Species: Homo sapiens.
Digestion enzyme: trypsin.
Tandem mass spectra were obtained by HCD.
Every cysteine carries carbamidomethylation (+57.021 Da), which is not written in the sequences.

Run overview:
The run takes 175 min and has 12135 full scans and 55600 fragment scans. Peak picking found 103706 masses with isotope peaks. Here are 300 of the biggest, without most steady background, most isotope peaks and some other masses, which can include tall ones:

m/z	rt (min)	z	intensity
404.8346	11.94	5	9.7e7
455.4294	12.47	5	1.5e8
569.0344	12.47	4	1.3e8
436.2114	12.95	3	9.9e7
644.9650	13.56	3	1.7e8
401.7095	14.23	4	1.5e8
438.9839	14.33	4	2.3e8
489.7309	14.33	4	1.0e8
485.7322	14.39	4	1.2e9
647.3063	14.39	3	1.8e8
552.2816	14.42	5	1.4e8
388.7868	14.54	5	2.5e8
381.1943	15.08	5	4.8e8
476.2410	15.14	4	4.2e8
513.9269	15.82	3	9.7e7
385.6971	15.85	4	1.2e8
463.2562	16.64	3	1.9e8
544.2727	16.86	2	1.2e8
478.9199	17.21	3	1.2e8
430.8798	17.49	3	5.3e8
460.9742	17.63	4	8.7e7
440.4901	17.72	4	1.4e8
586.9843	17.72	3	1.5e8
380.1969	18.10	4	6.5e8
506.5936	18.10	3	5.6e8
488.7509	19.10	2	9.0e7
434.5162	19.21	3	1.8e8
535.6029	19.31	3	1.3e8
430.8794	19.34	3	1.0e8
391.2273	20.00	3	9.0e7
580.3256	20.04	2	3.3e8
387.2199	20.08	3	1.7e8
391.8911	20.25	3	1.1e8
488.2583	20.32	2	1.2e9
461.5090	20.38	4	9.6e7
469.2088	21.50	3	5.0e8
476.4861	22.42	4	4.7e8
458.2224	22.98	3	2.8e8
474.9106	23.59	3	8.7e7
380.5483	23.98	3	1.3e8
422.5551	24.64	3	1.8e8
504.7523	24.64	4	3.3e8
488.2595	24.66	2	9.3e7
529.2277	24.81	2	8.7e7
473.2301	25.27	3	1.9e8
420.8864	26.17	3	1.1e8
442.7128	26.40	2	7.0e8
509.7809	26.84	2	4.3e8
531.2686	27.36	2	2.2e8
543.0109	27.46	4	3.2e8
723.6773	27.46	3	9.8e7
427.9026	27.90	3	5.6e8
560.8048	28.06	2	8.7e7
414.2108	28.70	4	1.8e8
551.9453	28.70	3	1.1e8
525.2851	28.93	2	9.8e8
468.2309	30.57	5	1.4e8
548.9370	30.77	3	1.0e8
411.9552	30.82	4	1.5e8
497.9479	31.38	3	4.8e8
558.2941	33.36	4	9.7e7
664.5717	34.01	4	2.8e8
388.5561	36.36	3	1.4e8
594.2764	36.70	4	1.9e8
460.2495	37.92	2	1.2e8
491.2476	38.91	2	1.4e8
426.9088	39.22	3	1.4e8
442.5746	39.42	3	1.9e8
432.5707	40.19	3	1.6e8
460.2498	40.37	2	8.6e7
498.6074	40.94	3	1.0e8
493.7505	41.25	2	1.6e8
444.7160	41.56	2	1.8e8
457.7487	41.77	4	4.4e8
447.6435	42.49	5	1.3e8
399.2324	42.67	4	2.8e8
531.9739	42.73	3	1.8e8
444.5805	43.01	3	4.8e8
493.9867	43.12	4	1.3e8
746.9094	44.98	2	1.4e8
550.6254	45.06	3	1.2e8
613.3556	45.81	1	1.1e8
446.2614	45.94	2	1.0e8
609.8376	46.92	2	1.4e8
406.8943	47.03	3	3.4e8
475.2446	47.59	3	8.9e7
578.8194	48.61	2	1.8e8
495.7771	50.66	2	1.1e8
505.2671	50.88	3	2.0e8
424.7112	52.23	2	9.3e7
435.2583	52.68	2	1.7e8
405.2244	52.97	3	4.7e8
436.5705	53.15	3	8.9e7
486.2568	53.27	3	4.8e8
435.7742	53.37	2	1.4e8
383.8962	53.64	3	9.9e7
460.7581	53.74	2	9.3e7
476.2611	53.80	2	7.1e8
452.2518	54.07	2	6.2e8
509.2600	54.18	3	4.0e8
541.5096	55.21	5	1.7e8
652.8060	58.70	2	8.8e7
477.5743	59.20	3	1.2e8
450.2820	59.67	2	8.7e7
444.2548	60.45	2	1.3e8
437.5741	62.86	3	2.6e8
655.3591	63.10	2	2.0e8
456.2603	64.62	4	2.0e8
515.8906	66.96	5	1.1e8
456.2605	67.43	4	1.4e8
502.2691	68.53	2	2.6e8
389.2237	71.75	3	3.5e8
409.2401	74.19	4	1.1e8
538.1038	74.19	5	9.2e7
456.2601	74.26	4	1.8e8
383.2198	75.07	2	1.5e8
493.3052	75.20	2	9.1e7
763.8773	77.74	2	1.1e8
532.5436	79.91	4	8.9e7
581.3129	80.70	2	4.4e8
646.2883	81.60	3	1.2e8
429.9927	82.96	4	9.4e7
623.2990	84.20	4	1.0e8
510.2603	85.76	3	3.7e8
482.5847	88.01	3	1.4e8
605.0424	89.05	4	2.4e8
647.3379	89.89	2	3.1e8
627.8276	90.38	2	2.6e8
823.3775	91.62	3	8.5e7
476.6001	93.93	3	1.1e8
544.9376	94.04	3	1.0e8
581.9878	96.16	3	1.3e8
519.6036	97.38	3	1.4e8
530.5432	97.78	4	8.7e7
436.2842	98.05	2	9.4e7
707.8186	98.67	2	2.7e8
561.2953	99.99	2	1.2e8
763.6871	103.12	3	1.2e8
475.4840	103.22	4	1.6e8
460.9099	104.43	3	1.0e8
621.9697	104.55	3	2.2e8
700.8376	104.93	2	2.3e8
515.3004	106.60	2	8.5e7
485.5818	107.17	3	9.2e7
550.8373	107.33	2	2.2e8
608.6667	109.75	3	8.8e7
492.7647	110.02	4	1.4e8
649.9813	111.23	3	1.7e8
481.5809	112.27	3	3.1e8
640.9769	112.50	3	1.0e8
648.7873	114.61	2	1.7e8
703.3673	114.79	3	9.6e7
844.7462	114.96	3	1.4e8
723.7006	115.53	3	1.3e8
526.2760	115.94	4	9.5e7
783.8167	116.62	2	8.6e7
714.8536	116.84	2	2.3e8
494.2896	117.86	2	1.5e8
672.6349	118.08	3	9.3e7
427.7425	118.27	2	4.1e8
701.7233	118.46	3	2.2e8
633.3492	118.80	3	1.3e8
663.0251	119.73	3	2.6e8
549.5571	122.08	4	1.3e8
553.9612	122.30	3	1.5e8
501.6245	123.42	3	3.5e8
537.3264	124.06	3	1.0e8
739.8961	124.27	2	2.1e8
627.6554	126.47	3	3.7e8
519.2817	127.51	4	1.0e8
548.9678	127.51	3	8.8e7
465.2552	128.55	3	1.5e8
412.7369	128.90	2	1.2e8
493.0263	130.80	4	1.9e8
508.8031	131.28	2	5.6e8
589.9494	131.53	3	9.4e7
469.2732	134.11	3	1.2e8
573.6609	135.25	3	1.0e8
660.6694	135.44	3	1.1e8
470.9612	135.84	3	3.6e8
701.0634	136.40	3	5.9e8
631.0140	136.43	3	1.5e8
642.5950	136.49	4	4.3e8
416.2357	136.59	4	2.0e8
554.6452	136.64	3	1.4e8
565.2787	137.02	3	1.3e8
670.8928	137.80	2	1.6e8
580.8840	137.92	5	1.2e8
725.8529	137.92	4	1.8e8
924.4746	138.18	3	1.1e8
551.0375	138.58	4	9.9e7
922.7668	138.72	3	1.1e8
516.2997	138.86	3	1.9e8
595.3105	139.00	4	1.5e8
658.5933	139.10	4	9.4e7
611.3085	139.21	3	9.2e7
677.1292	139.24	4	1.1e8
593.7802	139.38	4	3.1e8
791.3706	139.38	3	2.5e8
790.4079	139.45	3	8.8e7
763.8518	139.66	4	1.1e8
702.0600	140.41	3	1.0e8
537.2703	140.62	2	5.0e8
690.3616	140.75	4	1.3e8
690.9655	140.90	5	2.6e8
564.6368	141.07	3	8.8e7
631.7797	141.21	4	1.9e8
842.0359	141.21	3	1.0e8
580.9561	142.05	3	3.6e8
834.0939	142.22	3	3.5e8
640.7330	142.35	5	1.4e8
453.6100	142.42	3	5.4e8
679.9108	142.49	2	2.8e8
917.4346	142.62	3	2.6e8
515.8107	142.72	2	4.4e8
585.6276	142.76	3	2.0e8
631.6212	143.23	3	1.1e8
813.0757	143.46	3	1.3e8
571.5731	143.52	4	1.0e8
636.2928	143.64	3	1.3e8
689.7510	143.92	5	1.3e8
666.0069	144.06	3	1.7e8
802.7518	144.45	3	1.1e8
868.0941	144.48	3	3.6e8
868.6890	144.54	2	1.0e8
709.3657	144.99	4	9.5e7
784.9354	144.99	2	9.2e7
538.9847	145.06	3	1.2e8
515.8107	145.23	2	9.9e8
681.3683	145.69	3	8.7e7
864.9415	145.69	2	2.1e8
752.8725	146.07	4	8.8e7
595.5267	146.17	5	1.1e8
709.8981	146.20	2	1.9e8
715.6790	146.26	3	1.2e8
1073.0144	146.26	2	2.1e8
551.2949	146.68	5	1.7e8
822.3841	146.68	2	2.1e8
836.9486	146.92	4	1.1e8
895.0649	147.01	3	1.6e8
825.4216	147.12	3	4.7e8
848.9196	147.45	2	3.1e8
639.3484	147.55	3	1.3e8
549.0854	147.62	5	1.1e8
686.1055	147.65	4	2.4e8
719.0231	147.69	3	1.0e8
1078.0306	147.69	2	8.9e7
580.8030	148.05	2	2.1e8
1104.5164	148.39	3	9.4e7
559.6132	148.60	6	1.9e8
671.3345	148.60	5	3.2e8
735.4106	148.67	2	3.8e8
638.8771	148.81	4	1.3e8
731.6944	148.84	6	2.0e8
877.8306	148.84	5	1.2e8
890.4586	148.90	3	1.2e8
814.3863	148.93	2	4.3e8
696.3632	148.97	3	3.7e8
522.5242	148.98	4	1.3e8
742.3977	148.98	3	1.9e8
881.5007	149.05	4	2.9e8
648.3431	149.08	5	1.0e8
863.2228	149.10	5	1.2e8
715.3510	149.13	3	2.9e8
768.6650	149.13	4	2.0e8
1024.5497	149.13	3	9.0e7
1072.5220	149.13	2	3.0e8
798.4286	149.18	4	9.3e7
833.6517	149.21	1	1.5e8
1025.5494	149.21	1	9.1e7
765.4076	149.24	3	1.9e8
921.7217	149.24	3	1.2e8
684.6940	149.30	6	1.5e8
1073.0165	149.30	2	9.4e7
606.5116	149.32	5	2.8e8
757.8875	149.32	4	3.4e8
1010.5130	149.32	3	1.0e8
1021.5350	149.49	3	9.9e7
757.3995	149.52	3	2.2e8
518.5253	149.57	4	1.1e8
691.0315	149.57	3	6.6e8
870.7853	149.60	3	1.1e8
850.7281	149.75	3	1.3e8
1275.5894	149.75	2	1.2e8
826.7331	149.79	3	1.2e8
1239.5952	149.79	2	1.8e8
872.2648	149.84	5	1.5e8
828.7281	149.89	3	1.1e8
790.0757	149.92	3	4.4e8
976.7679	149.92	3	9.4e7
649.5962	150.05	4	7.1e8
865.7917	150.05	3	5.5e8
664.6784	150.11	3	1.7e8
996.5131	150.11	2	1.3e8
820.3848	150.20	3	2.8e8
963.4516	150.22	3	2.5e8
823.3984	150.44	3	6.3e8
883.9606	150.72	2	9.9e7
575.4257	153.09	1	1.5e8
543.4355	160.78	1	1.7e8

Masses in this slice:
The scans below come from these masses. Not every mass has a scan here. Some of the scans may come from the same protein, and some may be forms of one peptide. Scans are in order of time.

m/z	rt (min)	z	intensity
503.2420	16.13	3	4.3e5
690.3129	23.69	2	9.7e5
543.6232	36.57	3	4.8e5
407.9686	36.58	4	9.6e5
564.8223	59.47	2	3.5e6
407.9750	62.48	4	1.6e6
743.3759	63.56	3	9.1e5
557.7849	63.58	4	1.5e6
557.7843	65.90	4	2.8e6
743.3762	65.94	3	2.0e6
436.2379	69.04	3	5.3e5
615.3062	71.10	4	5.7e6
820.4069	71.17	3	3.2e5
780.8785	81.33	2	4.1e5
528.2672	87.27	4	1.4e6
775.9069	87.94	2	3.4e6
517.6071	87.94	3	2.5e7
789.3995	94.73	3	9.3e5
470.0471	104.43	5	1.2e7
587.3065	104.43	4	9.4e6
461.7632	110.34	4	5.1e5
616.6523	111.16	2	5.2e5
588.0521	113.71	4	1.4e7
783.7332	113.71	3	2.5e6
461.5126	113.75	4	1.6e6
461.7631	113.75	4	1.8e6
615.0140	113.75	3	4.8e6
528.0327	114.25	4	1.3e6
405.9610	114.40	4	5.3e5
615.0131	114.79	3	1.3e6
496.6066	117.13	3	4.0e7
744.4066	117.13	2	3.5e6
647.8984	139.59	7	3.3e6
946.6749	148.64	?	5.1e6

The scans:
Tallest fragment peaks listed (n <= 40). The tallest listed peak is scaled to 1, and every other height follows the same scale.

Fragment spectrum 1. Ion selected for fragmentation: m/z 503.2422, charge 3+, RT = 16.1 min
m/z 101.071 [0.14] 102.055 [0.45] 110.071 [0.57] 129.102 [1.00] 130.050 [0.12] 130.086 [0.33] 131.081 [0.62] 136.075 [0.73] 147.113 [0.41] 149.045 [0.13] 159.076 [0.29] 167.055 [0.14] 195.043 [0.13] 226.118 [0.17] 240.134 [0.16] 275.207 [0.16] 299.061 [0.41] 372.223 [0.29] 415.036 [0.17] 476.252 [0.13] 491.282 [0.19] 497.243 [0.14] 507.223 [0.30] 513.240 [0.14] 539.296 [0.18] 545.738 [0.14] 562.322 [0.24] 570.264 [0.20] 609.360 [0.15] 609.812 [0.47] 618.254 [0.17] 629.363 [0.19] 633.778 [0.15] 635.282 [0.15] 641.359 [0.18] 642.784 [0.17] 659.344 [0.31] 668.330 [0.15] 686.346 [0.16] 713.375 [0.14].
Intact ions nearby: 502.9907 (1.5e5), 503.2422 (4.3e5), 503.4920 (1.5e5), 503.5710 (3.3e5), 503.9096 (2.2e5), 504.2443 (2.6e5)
Suggested sequence: [Acetyl]-ARENGESSSSWKK
Chance of being right: 90%
Protein: Calcium/calmodulin-dependent protein kinase type 1D (CAMK1D, Q8IU85)
Fragment annotation:
102.055  E immonium
129.102  y1-H2O
130.086  y1-NH3
147.113  y1
275.207  y2
497.243  p-H2O+++
513.240  b4
570.264  b5

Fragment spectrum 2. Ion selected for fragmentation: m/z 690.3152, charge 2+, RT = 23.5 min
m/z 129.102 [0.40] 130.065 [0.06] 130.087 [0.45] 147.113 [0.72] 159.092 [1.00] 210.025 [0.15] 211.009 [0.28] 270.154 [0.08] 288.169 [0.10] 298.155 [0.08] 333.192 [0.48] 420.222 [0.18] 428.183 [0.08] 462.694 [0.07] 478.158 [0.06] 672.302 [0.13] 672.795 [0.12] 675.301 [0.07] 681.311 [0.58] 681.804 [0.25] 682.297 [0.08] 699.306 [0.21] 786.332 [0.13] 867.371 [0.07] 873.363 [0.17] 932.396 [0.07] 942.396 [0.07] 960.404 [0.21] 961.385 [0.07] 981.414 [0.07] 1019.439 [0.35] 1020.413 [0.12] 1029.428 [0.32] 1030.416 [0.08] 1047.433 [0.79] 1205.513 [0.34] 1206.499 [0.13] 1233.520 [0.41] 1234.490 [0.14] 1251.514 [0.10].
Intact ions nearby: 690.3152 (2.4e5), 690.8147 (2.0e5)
Suggested sequence: [Acetyl]-ARENGESSSSWK
Chance of being right: 99%
Protein: Calcium/calmodulin-dependent protein kinase type 1D (CAMK1D, Q8IU85)
Fragment annotation:
129.102  y1-H2O
130.087  y1-NH3
147.113  y1
159.092  W immonium
270.154  b2
333.192  y2
420.222  y3
428.183  b8-H2O++
681.311  y6
681.804  p-NH3++
699.306  b6
786.332  b7
867.371  y8
873.363  b8
932.396  a9
942.396  b9-H2O
960.404  b9
981.414  y9
1019.439  a10
1029.428  b10-H2O
1030.416  b10-NH3
1047.433  b10
1205.513  a11
1233.520  b11

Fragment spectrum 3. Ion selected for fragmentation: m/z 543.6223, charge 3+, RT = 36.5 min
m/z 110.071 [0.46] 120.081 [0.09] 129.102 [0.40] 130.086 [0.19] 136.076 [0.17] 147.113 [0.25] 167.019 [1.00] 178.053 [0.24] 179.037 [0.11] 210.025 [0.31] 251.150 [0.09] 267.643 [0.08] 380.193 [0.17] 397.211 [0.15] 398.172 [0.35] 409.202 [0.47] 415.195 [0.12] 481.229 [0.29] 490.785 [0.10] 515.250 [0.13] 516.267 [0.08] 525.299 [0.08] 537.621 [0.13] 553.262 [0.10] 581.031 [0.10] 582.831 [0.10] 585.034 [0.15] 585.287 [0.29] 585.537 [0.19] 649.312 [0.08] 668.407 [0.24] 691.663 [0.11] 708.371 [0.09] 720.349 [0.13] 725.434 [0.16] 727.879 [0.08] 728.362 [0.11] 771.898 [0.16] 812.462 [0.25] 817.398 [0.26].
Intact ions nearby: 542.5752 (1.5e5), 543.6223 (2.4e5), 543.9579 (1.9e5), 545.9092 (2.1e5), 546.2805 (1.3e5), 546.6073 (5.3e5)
Suggested sequence: IGRIIDGSPADRCAK
Chance of being right: 99%
Protein: Membrane-associated guanylate kinase, WW and PDZ domain-containing protein 2 (MAGI2, Q86UL8)
Fragment annotation:
129.102  y1-H2O
130.086  y1-NH3
147.113  y1
267.643  y4++
409.202  y7++
481.229  y9++
490.785  b10++
516.267  y4-H2O
537.621  p-H2O+++
649.312  y5
668.407  b6
720.349  y6
725.434  b7
812.462  b8
817.398  y7

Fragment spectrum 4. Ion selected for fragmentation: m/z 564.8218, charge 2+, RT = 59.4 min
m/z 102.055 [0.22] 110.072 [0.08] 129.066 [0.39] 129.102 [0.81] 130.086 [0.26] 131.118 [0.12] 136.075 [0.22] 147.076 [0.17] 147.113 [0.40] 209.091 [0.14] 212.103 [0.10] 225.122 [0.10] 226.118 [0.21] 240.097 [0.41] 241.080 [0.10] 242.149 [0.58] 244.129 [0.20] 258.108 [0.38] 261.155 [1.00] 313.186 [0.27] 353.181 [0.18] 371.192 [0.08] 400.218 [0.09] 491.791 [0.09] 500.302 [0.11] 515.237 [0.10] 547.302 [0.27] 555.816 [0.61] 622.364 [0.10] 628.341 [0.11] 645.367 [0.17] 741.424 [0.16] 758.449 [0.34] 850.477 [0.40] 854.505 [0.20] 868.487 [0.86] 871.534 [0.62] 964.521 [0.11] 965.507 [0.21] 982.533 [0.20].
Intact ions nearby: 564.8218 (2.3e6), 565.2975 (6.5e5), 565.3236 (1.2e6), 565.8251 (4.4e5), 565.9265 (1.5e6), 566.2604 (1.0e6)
Suggested sequence: EQLLRLDNK
Chance of being right: 99%
Protein: Isoform B of DnaJ homolog subfamily B member 6 (DNAJB6, O75190-2)
Fragment annotation:
102.055  a1
129.102  y1-H2O
130.086  y1-NH3
147.113  y1
240.097  b2-H2O
241.080  b2-NH3
242.149  int. QL
244.129  y2-NH3
258.108  b2
261.155  y2
353.181  b3-H2O
371.192  b3
491.791  y8-NH3++
500.302  y8++
555.816  p-H2O++
622.364  b5-H2O
628.341  y5-NH3
645.367  y5
741.424  y6-NH3
758.449  y6
850.477  b7-H2O
854.505  y7-NH3
868.487  b7
871.534  y7
964.521  b8-H2O
965.507  b8-NH3
982.533  b8

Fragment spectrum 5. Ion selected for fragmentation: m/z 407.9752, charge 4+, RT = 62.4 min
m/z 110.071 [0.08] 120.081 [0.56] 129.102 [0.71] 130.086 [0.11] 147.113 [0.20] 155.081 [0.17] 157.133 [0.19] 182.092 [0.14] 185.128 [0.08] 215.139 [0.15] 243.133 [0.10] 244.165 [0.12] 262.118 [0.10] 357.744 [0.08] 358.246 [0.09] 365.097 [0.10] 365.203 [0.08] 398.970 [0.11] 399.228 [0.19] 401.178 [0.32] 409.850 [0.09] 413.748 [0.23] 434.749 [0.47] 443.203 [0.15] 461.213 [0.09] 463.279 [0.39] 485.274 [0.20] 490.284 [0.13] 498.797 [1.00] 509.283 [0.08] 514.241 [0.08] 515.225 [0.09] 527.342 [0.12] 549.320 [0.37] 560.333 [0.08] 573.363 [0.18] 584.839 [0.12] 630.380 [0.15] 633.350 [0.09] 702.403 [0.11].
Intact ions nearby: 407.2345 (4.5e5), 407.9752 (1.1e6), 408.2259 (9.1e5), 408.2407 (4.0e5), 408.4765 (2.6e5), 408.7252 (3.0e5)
Suggested sequence: QAFNATAVVRHMRK
Chance of being right: 90%
Protein: Calcium/calmodulin-dependent protein kinase type 1D (CAMK1D, Q8IU85) (or a close relative)
Fragment annotation:
110.071  H immonium
120.081  F immonium
129.102  y1-H2O
130.086  y1-NH3
147.113  y1
182.092  b2-H2O
262.118  int. FN
413.748  y6++
443.203  b4-H2O
461.213  b4
463.279  y7++
490.284  y8-NH3++
498.797  y8++
514.241  b5-H2O
515.225  b5-NH3
549.320  y9++
584.839  y10++
633.350  y11-NH3++

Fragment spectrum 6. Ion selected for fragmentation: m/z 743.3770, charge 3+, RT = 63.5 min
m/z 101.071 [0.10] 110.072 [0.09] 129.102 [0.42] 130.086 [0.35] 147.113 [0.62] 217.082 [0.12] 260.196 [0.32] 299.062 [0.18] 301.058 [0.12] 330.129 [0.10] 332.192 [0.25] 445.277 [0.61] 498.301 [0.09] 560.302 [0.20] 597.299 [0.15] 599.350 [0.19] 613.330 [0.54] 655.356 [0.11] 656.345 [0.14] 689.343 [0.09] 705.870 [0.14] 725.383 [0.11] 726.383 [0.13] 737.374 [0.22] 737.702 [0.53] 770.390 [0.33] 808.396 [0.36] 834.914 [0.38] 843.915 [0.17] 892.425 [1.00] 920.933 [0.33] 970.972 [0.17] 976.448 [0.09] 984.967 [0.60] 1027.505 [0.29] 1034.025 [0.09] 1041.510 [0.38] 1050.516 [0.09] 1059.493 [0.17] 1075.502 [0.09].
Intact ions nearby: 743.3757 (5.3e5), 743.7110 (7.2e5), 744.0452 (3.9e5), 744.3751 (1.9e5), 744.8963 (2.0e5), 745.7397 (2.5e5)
Suggested sequence: RIVEN[Deamidated]GQERVEVEEDGQLK
Chance of being right: 99%
Protein: Isoform B of DnaJ homolog subfamily B member 6 (DNAJB6, O75190-2) (or a close relative)
Fragment annotation:
101.071  Q immonium
129.102  y1-H2O
130.086  y1-NH3
147.113  y1
260.196  y2
445.277  y4
498.301  b4
560.302  y5
613.330  b5
689.343  y6
705.870  b12++
737.374  p-H2O+++
737.702  p-NH3+++
770.390  b13++
808.396  y14++
834.914  b14++
892.425  b15++
920.933  b16++
970.972  y17-H2O++
976.448  b17-NH3++
984.967  b17++
1027.505  y18-H2O++
1041.510  b18++

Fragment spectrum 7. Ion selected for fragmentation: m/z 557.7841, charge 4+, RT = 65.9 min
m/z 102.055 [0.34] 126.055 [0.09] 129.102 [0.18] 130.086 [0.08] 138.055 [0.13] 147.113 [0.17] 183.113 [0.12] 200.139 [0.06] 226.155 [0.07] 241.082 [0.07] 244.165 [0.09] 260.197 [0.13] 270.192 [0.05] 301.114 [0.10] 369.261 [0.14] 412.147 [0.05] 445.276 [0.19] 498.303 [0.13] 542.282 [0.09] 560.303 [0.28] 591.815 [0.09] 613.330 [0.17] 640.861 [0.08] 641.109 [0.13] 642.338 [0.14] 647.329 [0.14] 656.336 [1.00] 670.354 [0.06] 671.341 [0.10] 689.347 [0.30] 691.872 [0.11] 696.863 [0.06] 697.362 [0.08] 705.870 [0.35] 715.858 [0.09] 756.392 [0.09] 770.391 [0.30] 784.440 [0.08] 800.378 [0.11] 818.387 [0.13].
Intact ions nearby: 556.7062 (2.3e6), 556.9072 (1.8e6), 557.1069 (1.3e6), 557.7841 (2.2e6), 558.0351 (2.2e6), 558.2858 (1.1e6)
Same neutral mass as scan 6, at another charge, but 2 min later. Shared peaks include scan 6's b5, b12++, b13++, y1, y2, y4, y5 and y6.
Suggested sequence: RIVEN[Deamidated]GQERVEVEEDGQLK
Chance of being right: 99%
Protein: Isoform B of DnaJ homolog subfamily B member 6 (DNAJB6, O75190-2) (or a close relative)
Fragment annotation:
102.055  E immonium
129.102  y1-H2O
130.086  y1-NH3
147.113  y1
260.197  y2
270.192  b2
301.114  int. N[Deamidated]GQ
369.261  b3
445.276  y4
498.303  b4
542.282  b9++
560.303  y5
591.815  b10++
613.330  b5
642.338  y11-H2O++
647.329  b11-H2O++
656.336  b11++
670.354  b6
671.341  y6-H2O
689.347  y6
696.863  b12-H2O++
697.362  b12-NH3++
705.870  b12++
715.858  y12++
770.391  b13++
800.378  y7-H2O
818.387  y7

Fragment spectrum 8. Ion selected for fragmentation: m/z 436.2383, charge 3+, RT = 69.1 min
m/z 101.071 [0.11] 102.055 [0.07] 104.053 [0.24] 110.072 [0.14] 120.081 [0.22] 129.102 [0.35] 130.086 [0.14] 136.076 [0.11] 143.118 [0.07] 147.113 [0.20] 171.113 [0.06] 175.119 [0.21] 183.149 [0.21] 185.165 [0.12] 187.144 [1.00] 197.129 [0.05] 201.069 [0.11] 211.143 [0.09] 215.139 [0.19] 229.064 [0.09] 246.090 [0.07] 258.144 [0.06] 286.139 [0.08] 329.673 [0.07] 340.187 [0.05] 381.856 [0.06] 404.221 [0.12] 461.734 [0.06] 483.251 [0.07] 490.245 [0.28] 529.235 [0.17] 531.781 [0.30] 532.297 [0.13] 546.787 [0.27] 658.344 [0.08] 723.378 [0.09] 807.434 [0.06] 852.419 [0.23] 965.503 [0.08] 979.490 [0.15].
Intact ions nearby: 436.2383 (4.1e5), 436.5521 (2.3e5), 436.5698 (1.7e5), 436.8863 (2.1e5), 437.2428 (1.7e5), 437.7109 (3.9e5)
Suggested sequence: TIIGDFQKEQK
Chance of being right: 99%
Protein: Synapse-associated protein 1 (SYAP1, Q96A49)
Fragment annotation:
101.071  Q immonium
102.055  E immonium
120.081  F immonium
129.102  y1-H2O
130.086  y1-NH3
143.118  int. IG-CO
147.113  y1
171.113  int. IG
187.144  a2
197.129  b2-H2O
215.139  b2
258.144  y2-NH3
286.139  int. IGD
461.734  y7++
490.245  y8++
546.787  y9++
807.434  y6
979.490  y8

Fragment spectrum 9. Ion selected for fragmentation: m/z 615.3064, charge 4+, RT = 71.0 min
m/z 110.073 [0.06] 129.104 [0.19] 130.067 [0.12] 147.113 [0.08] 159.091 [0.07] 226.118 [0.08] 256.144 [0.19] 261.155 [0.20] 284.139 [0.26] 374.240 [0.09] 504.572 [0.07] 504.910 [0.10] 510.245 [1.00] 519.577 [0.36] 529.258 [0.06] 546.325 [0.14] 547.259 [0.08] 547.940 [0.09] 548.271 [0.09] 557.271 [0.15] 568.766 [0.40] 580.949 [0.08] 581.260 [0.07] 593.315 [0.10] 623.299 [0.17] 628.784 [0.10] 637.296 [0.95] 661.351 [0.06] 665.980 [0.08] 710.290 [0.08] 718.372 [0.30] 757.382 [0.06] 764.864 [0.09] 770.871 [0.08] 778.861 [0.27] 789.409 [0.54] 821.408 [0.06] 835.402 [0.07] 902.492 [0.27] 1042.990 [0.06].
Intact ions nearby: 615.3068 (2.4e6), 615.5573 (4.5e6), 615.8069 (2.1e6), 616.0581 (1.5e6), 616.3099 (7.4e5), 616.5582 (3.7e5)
Suggested sequence: RYTCEQAARHPWIAGDTALNK
Chance of being right: 99%
Protein: Calcium/calmodulin-dependent protein kinase type 1D (CAMK1D, Q8IU85)
Fragment annotation:
110.073  H immonium
147.113  y1
159.091  W immonium
256.144  int. PW-CO
261.155  y2
284.139  int. PW
374.240  y3
519.577  b12+++
546.325  y5
557.271  b13+++
568.766  b9++
580.949  b14+++
593.315  y11++
628.784  b10-NH3++
637.296  b10++
661.351  y6
710.290  b5
718.372  y7
778.861  b12++
789.409  y8
835.402  b13++
902.492  y9
1042.990  b18++

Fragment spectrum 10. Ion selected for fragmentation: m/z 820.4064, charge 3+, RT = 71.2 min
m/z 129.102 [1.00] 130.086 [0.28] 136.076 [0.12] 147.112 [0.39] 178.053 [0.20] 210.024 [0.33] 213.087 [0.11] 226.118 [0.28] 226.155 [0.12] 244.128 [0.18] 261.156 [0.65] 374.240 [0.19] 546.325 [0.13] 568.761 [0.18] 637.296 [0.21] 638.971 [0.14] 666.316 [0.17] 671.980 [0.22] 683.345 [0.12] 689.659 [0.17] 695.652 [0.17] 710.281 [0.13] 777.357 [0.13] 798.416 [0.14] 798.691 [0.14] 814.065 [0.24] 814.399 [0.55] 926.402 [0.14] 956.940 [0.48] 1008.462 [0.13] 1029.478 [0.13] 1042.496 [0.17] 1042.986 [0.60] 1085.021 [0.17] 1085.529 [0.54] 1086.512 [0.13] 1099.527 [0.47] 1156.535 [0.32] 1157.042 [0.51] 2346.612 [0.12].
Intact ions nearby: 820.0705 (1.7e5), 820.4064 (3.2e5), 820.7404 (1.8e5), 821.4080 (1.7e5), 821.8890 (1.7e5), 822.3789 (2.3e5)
Suggested sequence: RYTCEQAARHPWIAGDTALNK with an M+1 precursor
Chance of being right: 90%
Protein: Calcium/calmodulin-dependent protein kinase type 1D (CAMK1D, Q8IU85)
Fragment annotation:
129.102  y1-H2O
130.086  y1-NH3
136.076  Y immonium
147.112  y1
244.128  y2-NH3
261.156  y2
374.240  y3
546.325  y5
568.761  b9++
637.296  b10++
710.281  b5
814.065  p-H2O+++
814.399  p-NH3+++
956.940  b16++
1042.986  b18++
1099.527  b19++
1156.535  b20++
1157.042  b20++ M+1

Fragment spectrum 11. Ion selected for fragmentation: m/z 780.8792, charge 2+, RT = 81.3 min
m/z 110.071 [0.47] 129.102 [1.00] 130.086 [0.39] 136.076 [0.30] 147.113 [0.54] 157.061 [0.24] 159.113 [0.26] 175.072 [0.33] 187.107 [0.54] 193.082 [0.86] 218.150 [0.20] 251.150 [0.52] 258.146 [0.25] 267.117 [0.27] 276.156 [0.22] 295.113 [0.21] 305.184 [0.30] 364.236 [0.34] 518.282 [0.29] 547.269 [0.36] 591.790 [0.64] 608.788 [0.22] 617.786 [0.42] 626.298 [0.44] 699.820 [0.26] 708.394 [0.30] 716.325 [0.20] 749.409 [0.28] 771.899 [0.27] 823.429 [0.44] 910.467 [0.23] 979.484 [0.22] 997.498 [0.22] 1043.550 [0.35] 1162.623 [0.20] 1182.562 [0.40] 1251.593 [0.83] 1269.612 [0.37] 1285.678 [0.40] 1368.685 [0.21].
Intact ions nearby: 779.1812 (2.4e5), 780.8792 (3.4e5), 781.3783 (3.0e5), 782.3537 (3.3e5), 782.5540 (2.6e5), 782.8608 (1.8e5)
Suggested sequence: LHLGSSLDSSNASVSS
Chance of being right: 99%
Protein: Calcium/calmodulin-dependent protein kinase type 1D (CAMK1D, Q8IU85)
Fragment annotation:
110.071  H immonium
159.113  int. SV-CO
175.072  y2-H2O
187.107  int. SV
193.082  y2
251.150  b2
258.146  int. LGS
364.236  b3
547.269  b11-H2O++
591.790  b12++
626.298  b13-H2O++
708.394  b7
823.429  b8
910.467  b9
979.484  b10-H2O
997.498  b10
1182.562  b12
1251.593  b13-H2O
1269.612  b13
1368.685  b14

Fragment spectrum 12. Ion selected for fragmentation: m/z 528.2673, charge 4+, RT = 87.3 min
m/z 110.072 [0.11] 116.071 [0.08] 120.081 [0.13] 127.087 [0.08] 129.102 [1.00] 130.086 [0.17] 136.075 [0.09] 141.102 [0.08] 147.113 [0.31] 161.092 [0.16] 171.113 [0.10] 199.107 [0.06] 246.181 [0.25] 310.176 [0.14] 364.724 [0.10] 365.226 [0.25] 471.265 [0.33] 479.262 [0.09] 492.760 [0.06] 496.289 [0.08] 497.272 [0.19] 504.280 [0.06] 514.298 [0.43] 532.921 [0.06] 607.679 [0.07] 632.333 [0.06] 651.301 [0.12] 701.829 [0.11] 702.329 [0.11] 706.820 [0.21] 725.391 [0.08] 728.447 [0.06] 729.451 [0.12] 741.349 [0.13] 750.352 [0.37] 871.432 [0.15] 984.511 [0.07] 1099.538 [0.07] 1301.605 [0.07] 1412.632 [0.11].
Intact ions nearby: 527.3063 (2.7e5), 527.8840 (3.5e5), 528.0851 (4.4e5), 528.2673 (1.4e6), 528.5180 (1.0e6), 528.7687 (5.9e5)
Suggested sequence: KTVQGPPTSDDIFEREYK
Chance of being right: 99%
Protein: Ornithine aminotransferase, mitochondrial (OAT, P04181)
Fragment annotation:
120.081  F immonium
129.102  y1-H2O
130.086  y1-NH3
136.075  Y immonium
147.113  y1
171.113  int. PT-CO
199.107  int. PT
310.176  y2
492.760  y7++
496.289  b5-H2O
497.272  b5-NH3
514.298  b5
532.921  y13+++
651.301  y10++
701.829  y11++
702.329  y11++ M+1
741.349  y12-H2O++
750.352  y12++
871.432  y6
984.511  y7
1099.538  y8
1301.605  y10

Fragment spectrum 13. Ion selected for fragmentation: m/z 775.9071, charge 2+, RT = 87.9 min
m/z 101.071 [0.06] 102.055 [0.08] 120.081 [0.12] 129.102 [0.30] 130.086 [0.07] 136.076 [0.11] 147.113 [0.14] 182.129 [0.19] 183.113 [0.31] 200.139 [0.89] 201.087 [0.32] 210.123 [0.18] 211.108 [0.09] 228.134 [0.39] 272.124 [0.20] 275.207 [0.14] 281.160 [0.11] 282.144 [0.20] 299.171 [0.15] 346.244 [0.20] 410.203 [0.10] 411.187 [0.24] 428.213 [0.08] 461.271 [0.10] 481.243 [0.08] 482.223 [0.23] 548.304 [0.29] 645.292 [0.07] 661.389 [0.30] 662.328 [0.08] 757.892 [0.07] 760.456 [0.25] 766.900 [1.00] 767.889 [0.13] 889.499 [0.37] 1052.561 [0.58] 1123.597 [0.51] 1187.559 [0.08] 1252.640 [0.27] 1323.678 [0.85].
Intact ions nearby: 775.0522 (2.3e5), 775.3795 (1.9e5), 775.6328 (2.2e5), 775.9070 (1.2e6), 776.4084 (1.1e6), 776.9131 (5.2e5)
Suggested sequence: QVAEAYEVLSDAKK
Chance of being right: 99%
Protein: Isoform B of DnaJ homolog subfamily B member 6 (DNAJB6, O75190-2) (or a close relative)
Fragment annotation:
101.071  a1
102.055  E immonium
129.102  y1-H2O
130.086  y1-NH3
136.076  Y immonium
147.113  y1
200.139  a2
201.087  int. AE
210.123  b2-H2O
211.108  b2-NH3
228.134  b2
272.124  int. AEA
275.207  y2
281.160  b3-H2O
282.144  b3-NH3
299.171  b3
346.244  y3
410.203  b4-H2O
411.187  b4-NH3
428.213  b4
461.271  y4
481.243  b5-H2O
482.223  b5-NH3
548.304  y5
645.292  b6-NH3
661.389  y6
760.456  y7
766.900  p-H2O++
889.499  y8
1052.561  y9
1123.597  y10
1187.559  b11-H2O
1252.640  y11
1323.678  y12

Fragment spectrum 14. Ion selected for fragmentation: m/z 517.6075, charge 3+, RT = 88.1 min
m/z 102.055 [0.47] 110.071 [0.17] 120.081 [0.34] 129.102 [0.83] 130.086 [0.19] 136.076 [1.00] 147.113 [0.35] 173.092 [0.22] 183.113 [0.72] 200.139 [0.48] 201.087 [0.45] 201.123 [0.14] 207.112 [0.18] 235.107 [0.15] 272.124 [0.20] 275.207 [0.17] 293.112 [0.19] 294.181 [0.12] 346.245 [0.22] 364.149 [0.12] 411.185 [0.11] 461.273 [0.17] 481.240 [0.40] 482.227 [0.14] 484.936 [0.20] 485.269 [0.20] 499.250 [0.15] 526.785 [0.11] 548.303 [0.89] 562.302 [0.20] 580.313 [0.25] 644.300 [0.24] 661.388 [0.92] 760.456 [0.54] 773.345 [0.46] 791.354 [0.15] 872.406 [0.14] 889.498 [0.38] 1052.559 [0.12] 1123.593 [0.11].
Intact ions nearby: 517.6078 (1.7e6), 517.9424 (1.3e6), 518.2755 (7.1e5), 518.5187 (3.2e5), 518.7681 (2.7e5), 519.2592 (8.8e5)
Same neutral mass as scan 13, at another charge and at about the same time. The peaks in common include scan 13's y3, y4, y5, y6, y7, y8, y9 and y10.
Suggested sequence: QVAEAYEVLSDAKK
Chance of being right: 99%
Protein: Isoform B of DnaJ homolog subfamily B member 6 (DNAJB6, O75190-2) (or a close relative)
Fragment annotation:
102.055  E immonium
129.102  y1-H2O
130.086  y1-NH3
136.076  Y immonium
147.113  y1
173.092  int. AE-CO
183.113  int. LS-H2O
200.139  a2
201.087  int. AE
201.123  int. LS
207.112  int. AY-CO
235.107  int. AY
272.124  int. AEA
275.207  y2
293.112  int. YE
346.245  y3
364.149  int. EAY
411.185  b4-NH3
461.273  y4
481.240  b5-H2O
482.227  b5-NH3
499.250  b5
526.785  y9++
548.303  y5
562.302  y10++
644.300  b6-H2O
661.388  y6
760.456  y7
773.345  b7-H2O
791.354  b7
872.406  b8-H2O
889.498  y8
1052.559  y9
1123.593  y10

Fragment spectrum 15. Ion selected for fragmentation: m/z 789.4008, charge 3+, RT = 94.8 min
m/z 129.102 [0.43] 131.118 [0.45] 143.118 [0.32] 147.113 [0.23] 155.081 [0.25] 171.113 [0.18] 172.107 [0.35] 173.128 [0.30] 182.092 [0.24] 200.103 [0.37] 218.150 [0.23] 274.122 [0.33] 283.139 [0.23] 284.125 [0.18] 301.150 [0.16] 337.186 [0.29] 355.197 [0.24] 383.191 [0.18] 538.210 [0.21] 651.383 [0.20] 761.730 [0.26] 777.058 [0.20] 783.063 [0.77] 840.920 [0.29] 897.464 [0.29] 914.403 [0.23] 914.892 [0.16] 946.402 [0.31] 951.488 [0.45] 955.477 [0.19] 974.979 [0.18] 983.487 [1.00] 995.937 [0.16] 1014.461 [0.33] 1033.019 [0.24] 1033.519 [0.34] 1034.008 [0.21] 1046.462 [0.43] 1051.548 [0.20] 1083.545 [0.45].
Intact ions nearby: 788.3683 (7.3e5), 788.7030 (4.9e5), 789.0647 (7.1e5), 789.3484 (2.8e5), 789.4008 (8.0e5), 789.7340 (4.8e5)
Suggested sequence: QATVGDINTERP[Oxidation]GMLDFTGKAK with an M+1 precursor
Chance of being right: 90%
Protein: Acyl-CoA-binding protein (DBI, P07108)
Fragment annotation:
129.102  y1-H2O
147.113  y1
172.107  a2
182.092  b2-H2O
200.103  b2
218.150  y2
283.139  b3-H2O
284.125  b3-NH3
301.150  b3
383.191  b4-NH3
651.383  y6
783.063  p-H2O+++
840.920  y15++
897.464  y16++
974.979  y18-NH3++
983.487  y18++
1033.019  y19++
1033.519  y19++ M+1
1083.545  y20++

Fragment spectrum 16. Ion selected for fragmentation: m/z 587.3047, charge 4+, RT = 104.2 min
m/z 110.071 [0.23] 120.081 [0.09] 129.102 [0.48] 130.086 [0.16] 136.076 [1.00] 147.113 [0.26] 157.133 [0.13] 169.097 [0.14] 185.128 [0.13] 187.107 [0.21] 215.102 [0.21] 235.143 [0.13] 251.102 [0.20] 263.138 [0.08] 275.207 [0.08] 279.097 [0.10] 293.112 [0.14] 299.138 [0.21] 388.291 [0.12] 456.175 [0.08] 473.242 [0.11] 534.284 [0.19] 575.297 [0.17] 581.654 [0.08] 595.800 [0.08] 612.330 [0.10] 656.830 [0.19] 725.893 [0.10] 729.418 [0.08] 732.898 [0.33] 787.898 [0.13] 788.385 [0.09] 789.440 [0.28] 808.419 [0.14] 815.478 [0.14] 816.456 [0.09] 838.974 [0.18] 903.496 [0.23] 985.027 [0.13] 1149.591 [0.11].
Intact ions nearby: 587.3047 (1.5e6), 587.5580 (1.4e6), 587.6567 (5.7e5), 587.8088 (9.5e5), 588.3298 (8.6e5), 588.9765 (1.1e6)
Suggested sequence: VDYYEVLGVQRHASPEDIKK
Chance of being right: 99%
Protein: Isoform B of DnaJ homolog subfamily B member 6 (DNAJB6, O75190-2) (or a close relative)
Fragment annotation:
110.071  H immonium
129.102  y1-H2O
130.086  y1-NH3
136.076  Y immonium
147.113  y1
187.107  a2
215.102  b2
251.102  int. DY-CO
275.207  y2
279.097  int. DY
293.112  int. YE
388.291  y3
456.175  int. YYE
729.418  y6
732.898  y13++
789.440  y14++
838.974  y15++
903.496  y16++
985.027  y17++

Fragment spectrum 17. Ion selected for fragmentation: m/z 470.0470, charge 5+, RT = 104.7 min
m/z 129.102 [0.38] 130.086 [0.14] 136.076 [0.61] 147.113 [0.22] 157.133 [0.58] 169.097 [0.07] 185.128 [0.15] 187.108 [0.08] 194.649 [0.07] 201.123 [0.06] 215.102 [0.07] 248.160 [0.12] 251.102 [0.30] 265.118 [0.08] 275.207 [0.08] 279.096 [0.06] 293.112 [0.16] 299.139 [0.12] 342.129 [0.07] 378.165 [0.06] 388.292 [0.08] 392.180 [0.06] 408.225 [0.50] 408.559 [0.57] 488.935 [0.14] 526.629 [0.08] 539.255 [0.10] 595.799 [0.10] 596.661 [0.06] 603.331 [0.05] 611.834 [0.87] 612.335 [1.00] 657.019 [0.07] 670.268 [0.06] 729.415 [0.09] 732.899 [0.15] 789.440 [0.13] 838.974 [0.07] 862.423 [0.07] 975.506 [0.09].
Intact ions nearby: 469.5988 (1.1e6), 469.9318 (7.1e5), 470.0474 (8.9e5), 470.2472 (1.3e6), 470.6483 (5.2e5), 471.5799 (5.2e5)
Same neutral mass as scan 16, in a different charge state and at about the same time. The peaks in common include that scan's b2, y1, y2, y3, y6, y13++, y14++ and y15++.
Suggested sequence: VDYYEVLGVQRHASPEDIKK
Chance of being right: 90%
Protein: Isoform B of DnaJ homolog subfamily B member 6 (DNAJB6, O75190-2) (or a close relative)
Fragment annotation:
129.102  y1-H2O
130.086  y1-NH3
136.076  Y immonium
147.113  y1
187.108  a2
194.649  y3++
215.102  b2
275.207  y2
342.129  int. PED
378.165  b3
388.292  y3
392.180  int. YEV
488.935  y13+++
526.629  y14+++
657.019  y17+++
670.268  b5
729.415  y6
732.899  y13++
789.440  y14++
838.974  y15++

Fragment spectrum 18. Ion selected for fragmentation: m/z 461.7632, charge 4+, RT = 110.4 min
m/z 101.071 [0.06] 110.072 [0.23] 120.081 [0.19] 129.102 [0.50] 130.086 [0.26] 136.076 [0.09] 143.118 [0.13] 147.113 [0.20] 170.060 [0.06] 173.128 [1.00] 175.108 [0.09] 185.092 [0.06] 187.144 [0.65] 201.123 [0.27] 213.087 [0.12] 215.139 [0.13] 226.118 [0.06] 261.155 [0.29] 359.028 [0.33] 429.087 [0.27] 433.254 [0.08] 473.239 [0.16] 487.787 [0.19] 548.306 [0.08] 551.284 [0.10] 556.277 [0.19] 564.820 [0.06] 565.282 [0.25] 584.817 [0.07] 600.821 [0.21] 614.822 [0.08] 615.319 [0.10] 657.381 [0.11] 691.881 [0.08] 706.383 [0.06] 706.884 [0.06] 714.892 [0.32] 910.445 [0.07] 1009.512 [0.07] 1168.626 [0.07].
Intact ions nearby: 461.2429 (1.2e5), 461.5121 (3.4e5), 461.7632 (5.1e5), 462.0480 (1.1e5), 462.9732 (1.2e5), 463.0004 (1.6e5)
Suggested sequence: SLTIN[Deamidated]GKEQLLRLDNK with an M+1 precursor
Chance of being right: 85%
Protein: Isoform B of DnaJ homolog subfamily B member 6 (DNAJB6, O75190-2)
Fragment annotation:
101.071  Q immonium
129.102  y1-H2O
130.086  y1-NH3
147.113  y1
173.128  a2
201.123  b2
261.155  y2
548.306  y14+++
564.820  y9++
657.381  y11++
706.383  y12-NH3++
706.884  y12-NH3++ M+1
714.892  y12++

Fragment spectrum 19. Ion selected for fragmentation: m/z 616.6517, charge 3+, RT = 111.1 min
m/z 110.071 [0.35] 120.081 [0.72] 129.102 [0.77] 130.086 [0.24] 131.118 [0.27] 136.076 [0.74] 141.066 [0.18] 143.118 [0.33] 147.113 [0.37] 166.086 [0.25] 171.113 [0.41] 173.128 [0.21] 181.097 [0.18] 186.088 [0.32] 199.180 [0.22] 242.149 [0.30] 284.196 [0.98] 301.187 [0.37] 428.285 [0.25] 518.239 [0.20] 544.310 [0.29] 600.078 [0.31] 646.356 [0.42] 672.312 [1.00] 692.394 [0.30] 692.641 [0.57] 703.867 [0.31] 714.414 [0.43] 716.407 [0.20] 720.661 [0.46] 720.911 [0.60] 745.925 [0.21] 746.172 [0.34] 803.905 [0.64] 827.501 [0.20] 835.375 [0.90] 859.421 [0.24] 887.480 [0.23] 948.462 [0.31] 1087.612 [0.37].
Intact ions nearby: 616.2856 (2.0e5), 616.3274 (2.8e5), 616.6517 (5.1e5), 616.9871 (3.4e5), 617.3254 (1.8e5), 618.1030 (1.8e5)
Suggested sequence: GGAENGQFPYLGEVKPGK
Chance of being right: 90%
Protein: Membrane-associated guanylate kinase, WW and PDZ domain-containing protein 2 (MAGI2, Q86UL8)
Fragment annotation:
120.081  F immonium
129.102  y1-H2O
130.086  y1-NH3
136.076  Y immonium
147.113  y1
186.088  b3
301.187  y3
544.310  y10++
714.414  y7
827.501  y8
1087.612  y10

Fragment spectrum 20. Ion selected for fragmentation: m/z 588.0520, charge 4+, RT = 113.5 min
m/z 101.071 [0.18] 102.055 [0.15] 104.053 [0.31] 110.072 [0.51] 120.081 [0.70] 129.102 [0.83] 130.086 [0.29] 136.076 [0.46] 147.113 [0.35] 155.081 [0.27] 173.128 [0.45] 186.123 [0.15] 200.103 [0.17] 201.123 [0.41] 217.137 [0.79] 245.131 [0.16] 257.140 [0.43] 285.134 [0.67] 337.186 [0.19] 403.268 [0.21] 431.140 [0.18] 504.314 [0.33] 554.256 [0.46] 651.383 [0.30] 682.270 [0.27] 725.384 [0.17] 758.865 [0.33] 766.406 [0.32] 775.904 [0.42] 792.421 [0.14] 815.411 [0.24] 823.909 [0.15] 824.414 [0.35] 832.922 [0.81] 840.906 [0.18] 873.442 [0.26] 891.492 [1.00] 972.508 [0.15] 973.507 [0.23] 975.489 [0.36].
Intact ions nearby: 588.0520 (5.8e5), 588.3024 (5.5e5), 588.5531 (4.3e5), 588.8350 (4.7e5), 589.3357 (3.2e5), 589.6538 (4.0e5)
Suggested sequence: QATVGDINTERPGMLDFTGKAK
Chance of being right: 90%
Protein: Acyl-CoA-binding protein (DBI, P07108)
Fragment annotation:
101.071  a1
102.055  E immonium
104.053  M immonium
120.081  F immonium
129.102  y1-H2O
130.086  y1-NH3
147.113  y1
155.081  int. PG
186.123  int. GK
200.103  b2
201.123  y2-NH3
217.137  int. ML-CO
245.131  int. ML
403.268  y4
504.314  y5
554.256  b6-H2O
651.383  y6
725.384  y13++
766.406  y7
775.904  y14++
824.414  y15-NH3++
832.922  y15++
840.906  b16-H2O++
975.489  y18++

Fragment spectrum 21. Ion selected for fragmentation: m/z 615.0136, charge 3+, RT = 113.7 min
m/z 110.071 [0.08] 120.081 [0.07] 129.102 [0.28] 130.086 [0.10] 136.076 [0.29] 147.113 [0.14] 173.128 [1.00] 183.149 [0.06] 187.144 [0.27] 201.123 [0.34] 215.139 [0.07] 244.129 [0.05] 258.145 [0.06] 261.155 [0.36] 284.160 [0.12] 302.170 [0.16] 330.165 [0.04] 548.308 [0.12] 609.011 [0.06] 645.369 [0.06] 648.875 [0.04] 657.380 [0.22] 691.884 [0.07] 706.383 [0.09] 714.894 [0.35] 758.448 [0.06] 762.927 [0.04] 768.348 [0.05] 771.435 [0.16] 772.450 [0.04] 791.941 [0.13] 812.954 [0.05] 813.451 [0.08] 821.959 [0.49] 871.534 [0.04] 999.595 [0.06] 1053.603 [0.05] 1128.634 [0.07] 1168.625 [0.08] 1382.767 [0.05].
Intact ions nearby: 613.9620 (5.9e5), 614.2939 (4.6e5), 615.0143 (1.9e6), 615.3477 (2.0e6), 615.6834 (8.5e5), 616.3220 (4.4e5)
Compared with scan 4, this peptide measures about 714.39 Da heavier. Recurring here: that scan's y1, y2, y5, y6 and y7.
Suggested sequence: SLTIN[Deamidated]GKEQLLRLDNK
Chance of being right: 99%
Protein: Isoform B of DnaJ homolog subfamily B member 6 (DNAJB6, O75190-2)
Fragment annotation:
129.102  y1-H2O
130.086  y1-NH3
147.113  y1
173.128  a2
187.144  int. LT-CO
201.123  b2
215.139  int. LT
244.129  y2-NH3
258.145  int. KE
261.155  y2
284.160  b3-H2O
302.170  b3
330.165  int. TIN[Deamidated]
548.308  y14+++
609.011  p-H2O+++
645.369  y5
657.380  y11++
706.383  y12-NH3++
714.894  y12++
758.448  y6
762.927  y13-NH3++
771.435  y13++
791.941  b14++
812.954  y14-H2O++
813.451  y14-NH3++
821.959  y14++
871.534  y7
999.595  y8
1128.634  y9

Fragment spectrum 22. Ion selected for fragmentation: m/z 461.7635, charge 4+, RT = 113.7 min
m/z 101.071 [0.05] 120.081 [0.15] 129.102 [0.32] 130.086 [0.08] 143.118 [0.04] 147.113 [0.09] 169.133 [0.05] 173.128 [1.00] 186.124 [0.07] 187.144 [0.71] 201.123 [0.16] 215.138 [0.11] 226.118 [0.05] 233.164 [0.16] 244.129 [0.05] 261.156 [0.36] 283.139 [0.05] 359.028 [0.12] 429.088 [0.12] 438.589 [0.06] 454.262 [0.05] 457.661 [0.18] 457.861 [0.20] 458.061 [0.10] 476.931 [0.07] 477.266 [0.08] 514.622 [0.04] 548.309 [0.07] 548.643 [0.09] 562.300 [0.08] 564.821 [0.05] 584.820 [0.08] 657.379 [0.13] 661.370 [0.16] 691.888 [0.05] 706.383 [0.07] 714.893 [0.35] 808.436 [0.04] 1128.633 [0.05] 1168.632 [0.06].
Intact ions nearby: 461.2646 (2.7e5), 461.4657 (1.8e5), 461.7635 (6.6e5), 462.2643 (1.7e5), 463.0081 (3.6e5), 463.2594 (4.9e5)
Suggested sequence: SLTIN[Deamidated]GKEQLLRLDNK with an M+1 precursor
Chance of being right: 75%
Protein: Isoform B of DnaJ homolog subfamily B member 6 (DNAJB6, O75190-2), if the peptide is right
Fragment annotation:
101.071  Q immonium
129.102  y1-H2O
130.086  y1-NH3
147.113  y1
173.128  a2
186.124  int. GK
187.144  int. LT-CO
201.123  b2
215.138  int. LT
244.129  y2-NH3
261.156  y2
438.589  y11+++
476.931  y12+++
477.266  y12+++ M+1
514.622  y13+++
548.309  y14+++
548.643  y14+++ M+1
564.821  y9++
657.379  y11++
706.383  y12-NH3++
714.893  y12++
1128.633  y9

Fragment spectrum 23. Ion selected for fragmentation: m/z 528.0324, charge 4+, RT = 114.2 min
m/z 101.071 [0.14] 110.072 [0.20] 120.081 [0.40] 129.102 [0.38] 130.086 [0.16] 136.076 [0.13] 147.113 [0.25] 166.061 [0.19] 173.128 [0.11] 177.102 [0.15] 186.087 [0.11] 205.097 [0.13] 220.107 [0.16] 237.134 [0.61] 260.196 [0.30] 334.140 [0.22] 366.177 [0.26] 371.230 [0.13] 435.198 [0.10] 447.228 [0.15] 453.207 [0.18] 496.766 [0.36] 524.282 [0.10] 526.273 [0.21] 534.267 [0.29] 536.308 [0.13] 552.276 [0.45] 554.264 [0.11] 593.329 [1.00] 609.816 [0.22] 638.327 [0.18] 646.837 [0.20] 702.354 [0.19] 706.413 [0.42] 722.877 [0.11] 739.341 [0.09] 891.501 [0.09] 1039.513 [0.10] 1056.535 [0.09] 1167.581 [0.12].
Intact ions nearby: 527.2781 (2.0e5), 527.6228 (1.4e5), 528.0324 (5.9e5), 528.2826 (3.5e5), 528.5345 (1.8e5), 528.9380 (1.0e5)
Suggested sequence: VHESVIGRNPEGQLGFELK
Chance of being right: 99%
Protein: Membrane-associated guanylate kinase, WW and PDZ domain-containing protein 2 (MAGI2, Q86UL8)
Fragment annotation:
101.071  Q immonium
110.072  H immonium
120.081  F immonium
129.102  y1-H2O
130.086  y1-NH3
147.113  y1
177.102  int. GF-CO
186.087  int. GQ
205.097  int. GF
237.134  b2
260.196  y2
334.140  int. GFE
366.177  b3
371.230  y3-H2O
435.198  b4-H2O
453.207  b4
496.766  b9++
524.282  a5
534.267  b5-H2O
536.308  y4
552.276  b5
593.329  y5
609.816  b11++
638.327  b12++
702.354  b13++
706.413  y6
722.877  y13++
891.501  y8

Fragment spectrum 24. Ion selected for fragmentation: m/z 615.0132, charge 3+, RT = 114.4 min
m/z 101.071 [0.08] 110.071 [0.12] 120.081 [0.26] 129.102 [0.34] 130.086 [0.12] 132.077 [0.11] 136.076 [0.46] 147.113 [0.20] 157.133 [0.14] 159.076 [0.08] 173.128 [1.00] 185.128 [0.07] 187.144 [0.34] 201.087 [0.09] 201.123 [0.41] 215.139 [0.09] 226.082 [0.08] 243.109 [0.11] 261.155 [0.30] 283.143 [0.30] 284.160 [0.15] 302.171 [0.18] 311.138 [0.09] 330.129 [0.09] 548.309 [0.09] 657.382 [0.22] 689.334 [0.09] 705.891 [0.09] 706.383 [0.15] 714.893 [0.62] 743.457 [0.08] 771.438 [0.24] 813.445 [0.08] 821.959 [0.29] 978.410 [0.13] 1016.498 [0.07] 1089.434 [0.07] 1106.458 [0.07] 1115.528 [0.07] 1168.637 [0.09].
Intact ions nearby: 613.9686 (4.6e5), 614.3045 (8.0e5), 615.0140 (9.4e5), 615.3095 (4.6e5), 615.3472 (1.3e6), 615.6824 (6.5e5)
Same precursor as scan 21. Recurring here: that scan's b3, y1, y2, y11++, y12++, y13++, y14++ and y14+++.
Suggested sequence: SLTIN[Deamidated]GKEQLLRLDNK
Chance of being right: 90%
Protein: Isoform B of DnaJ homolog subfamily B member 6 (DNAJB6, O75190-2)
Fragment annotation:
101.071  Q immonium
129.102  y1-H2O
130.086  y1-NH3
147.113  y1
173.128  a2
187.144  int. LT-CO
201.123  b2
215.139  int. LT
261.155  y2
284.160  b3-H2O
302.171  b3
548.309  y14+++
657.382  y11++
705.891  y12-H2O++
706.383  y12-NH3++
714.893  y12++
771.438  y13++
813.445  y14-NH3++
821.959  y14++

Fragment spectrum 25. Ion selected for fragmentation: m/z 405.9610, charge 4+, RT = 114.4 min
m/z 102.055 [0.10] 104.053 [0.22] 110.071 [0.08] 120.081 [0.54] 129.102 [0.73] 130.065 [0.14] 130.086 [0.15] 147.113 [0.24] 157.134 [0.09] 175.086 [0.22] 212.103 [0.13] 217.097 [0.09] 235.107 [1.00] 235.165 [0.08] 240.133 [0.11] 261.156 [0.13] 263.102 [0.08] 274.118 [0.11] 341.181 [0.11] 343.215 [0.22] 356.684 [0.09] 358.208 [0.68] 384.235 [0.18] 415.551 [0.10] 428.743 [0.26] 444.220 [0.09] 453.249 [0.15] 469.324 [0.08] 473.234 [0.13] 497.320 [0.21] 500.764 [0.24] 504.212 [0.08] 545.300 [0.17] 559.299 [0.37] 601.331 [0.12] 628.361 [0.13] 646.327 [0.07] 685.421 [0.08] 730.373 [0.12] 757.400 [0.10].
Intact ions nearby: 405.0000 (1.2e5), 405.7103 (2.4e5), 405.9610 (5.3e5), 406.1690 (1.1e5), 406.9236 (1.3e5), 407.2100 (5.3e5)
Suggested sequence: DFIRNLMEKDPNK with an M+1 precursor
Chance of being right: 99%
Protein: Calcium/calmodulin-dependent protein kinase type 1D (CAMK1D, Q8IU85)
Fragment annotation:
102.055  E immonium
104.053  M immonium
120.081  F immonium
129.102  y1-H2O
130.086  y1-NH3
147.113  y1
212.103  int. PN
235.107  a2
261.156  y2
263.102  b2
341.181  y3-NH3
356.684  y6-H2O++
358.208  y3
384.235  int. IRN
415.551  y10+++
453.249  y11+++
473.234  y4
497.320  int. IRNL
504.212  int. MEKD
601.331  y5
646.327  b5
730.373  y6

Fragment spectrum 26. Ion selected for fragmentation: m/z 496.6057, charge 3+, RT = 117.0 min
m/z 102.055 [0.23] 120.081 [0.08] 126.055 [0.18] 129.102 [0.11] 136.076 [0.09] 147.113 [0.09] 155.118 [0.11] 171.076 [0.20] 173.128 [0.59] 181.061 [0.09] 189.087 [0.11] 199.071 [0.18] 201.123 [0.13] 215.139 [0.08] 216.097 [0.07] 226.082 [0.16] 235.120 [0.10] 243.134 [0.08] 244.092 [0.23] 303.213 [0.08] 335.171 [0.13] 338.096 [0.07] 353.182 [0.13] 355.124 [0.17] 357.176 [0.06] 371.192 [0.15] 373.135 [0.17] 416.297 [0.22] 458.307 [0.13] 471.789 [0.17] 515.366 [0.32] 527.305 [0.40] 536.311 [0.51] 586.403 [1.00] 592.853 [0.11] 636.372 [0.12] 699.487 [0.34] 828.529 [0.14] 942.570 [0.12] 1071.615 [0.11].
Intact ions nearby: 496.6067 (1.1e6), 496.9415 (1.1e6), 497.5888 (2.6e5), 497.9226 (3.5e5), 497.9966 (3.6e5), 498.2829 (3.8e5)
Suggested sequence: ESSIENEIAVLRK
Chance of being right: 99%
Protein: Calcium/calmodulin-dependent protein kinase type 1D (CAMK1D, Q8IU85)
Fragment annotation:
102.055  a1
129.102  y1-H2O
147.113  y1
173.128  int. SI-CO
189.087  a2
199.071  b2-H2O
201.123  int. SI
215.139  int. IE-CO
216.097  int. EN-CO
226.082  int. EN-H2O
243.134  int. IE
244.092  int. EN
303.213  y2
355.124  int. ENE-H2O
357.176  int. IEN
373.135  int. ENE
416.297  y3
471.789  y8++
515.366  y4
527.305  y9-H2O++
536.311  y9++
586.403  y5
592.853  y10++
636.372  y11++
699.487  y6
828.529  y7
942.570  y8
1071.615  y9

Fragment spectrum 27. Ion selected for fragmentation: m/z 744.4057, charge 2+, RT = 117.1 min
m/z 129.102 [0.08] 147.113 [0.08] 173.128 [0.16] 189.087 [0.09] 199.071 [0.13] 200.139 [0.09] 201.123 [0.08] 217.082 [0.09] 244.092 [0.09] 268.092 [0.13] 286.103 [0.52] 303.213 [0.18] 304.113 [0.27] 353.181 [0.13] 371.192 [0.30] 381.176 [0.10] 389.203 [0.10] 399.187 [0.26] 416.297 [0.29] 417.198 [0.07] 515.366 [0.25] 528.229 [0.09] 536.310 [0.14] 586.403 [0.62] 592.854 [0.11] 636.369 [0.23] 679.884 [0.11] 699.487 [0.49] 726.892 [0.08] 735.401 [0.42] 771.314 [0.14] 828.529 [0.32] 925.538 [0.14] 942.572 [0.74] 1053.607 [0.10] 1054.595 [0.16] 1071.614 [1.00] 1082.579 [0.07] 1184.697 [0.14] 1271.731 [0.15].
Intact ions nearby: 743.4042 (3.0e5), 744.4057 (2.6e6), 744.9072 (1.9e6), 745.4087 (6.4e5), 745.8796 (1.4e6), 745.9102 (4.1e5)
Same neutral mass as scan 26, in a different charge state and at about the same time. Shared peaks include that scan's y5, y6, y7, y8, y9, y9++, y10++ and y11++.
Suggested sequence: ESSIENEIAVLRK
Chance of being right: 99%
Protein: Calcium/calmodulin-dependent protein kinase type 1D (CAMK1D, Q8IU85)
Fragment annotation:
129.102  y1-H2O
147.113  y1
173.128  int. SI-CO
189.087  a2
199.071  b2-H2O
201.123  int. SI
217.082  b2
244.092  int. EN
286.103  b3-H2O
303.213  y2
304.113  b3
389.203  a4
399.187  b4-H2O
416.297  y3
417.198  b4
515.366  y4
528.229  b5-H2O
536.310  y9++
586.403  y5
592.854  y10++
636.369  y11++
679.884  y12++
699.487  y6
735.401  p-H2O++
771.314  b7-H2O
828.529  y7
925.538  y8-NH3
942.572  y8
1053.607  y9-H2O
1054.595  y9-NH3
1071.614  y9
1184.697  y10
1271.731  y11

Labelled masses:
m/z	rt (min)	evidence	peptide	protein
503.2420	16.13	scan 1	[Acetyl]-ARENGESSSSWKK	CAMK1D
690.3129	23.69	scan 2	[Acetyl]-ARENGESSSSWK	CAMK1D
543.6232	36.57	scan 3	IGRIIDGSPADRCAK	MAGI2
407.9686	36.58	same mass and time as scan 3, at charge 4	IGRIIDGSPADRCAK	MAGI2
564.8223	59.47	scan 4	EQLLRLDNK	DNAJB6
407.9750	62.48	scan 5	QAFNATAVVRHMRK	CAMK1D (or a close relative)
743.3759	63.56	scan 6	RIVEN[Deamidated]GQERVEVEEDGQLK	DNAJB6 (or a close relative)
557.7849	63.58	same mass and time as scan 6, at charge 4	RIVEN[Deamidated]GQERVEVEEDGQLK	DNAJB6 (or a close relative)
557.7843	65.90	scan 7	RIVEN[Deamidated]GQERVEVEEDGQLK	DNAJB6 (or a close relative)
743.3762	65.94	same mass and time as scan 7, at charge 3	RIVEN[Deamidated]GQERVEVEEDGQLK	DNAJB6 (or a close relative)
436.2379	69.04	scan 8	TIIGDFQKEQK	SYAP1
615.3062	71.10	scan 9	RYTCEQAARHPWIAGDTALNK	CAMK1D
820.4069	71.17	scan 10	RYTCEQAARHPWIAGDTALNK with an M+1 precursor	CAMK1D
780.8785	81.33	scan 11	LHLGSSLDSSNASVSS	CAMK1D
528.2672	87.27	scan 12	KTVQGPPTSDDIFEREYK	OAT
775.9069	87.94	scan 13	QVAEAYEVLSDAKK	DNAJB6 (or a close relative)
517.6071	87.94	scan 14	QVAEAYEVLSDAKK	DNAJB6 (or a close relative)
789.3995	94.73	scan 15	QATVGDINTERP[Oxidation]GMLDFTGKAK with an M+1 precursor	DBI
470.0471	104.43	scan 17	VDYYEVLGVQRHASPEDIKK	DNAJB6 (or a close relative)
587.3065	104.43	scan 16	VDYYEVLGVQRHASPEDIKK	DNAJB6 (or a close relative)
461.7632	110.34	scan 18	SLTIN[Deamidated]GKEQLLRLDNK with an M+1 precursor	DNAJB6
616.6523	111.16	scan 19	GGAENGQFPYLGEVKPGK	MAGI2
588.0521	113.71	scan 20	QATVGDINTERPGMLDFTGKAK	DBI
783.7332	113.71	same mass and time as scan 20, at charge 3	QATVGDINTERPGMLDFTGKAK	DBI
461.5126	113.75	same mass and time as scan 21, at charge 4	SLTIN[Deamidated]GKEQLLRLDNK	DNAJB6
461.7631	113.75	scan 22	SLTIN[Deamidated]GKEQLLRLDNK with an M+1 precursor (uncertain)	DNAJB6, if the peptide is right
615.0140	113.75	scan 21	SLTIN[Deamidated]GKEQLLRLDNK	DNAJB6
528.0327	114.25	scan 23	VHESVIGRNPEGQLGFELK	MAGI2
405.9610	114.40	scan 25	DFIRNLMEKDPNK with an M+1 precursor	CAMK1D
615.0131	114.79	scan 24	SLTIN[Deamidated]GKEQLLRLDNK	DNAJB6
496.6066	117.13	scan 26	ESSIENEIAVLRK	CAMK1D
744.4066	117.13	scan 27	ESSIENEIAVLRK	CAMK1D
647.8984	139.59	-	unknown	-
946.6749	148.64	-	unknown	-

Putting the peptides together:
- Scans 1, 2, 5, 9, 10, 11, 25, 26 and 27: 7 peptides of Calcium/calmodulin-dependent protein kinase type 1D (CAMK1D, Q8IU85). These scans cover residues 2-14, 63-75, 254-287 and 308-337 of its 385 residues. 1 of the peptides could also come from a close relative.
- Scans 3, 19 and 23: 3 peptides of Membrane-associated guanylate kinase, WW and PDZ domain-containing protein 2 (MAGI2, Q86UL8). These scans cover residues 15-51 and 954-968 of its 1455 residues.
- Scans 4, 6, 7, 13, 14, 16, 17, 18, 21 and 24: 5 peptides of Isoform B of DnaJ homolog subfamily B member 6 (DNAJB6, O75190-2). These scans cover residues 2-21, 48-61 and 207-241 of its 241 residues. 3 of the peptides could also come from a close relative. Scan 22 may belong here too.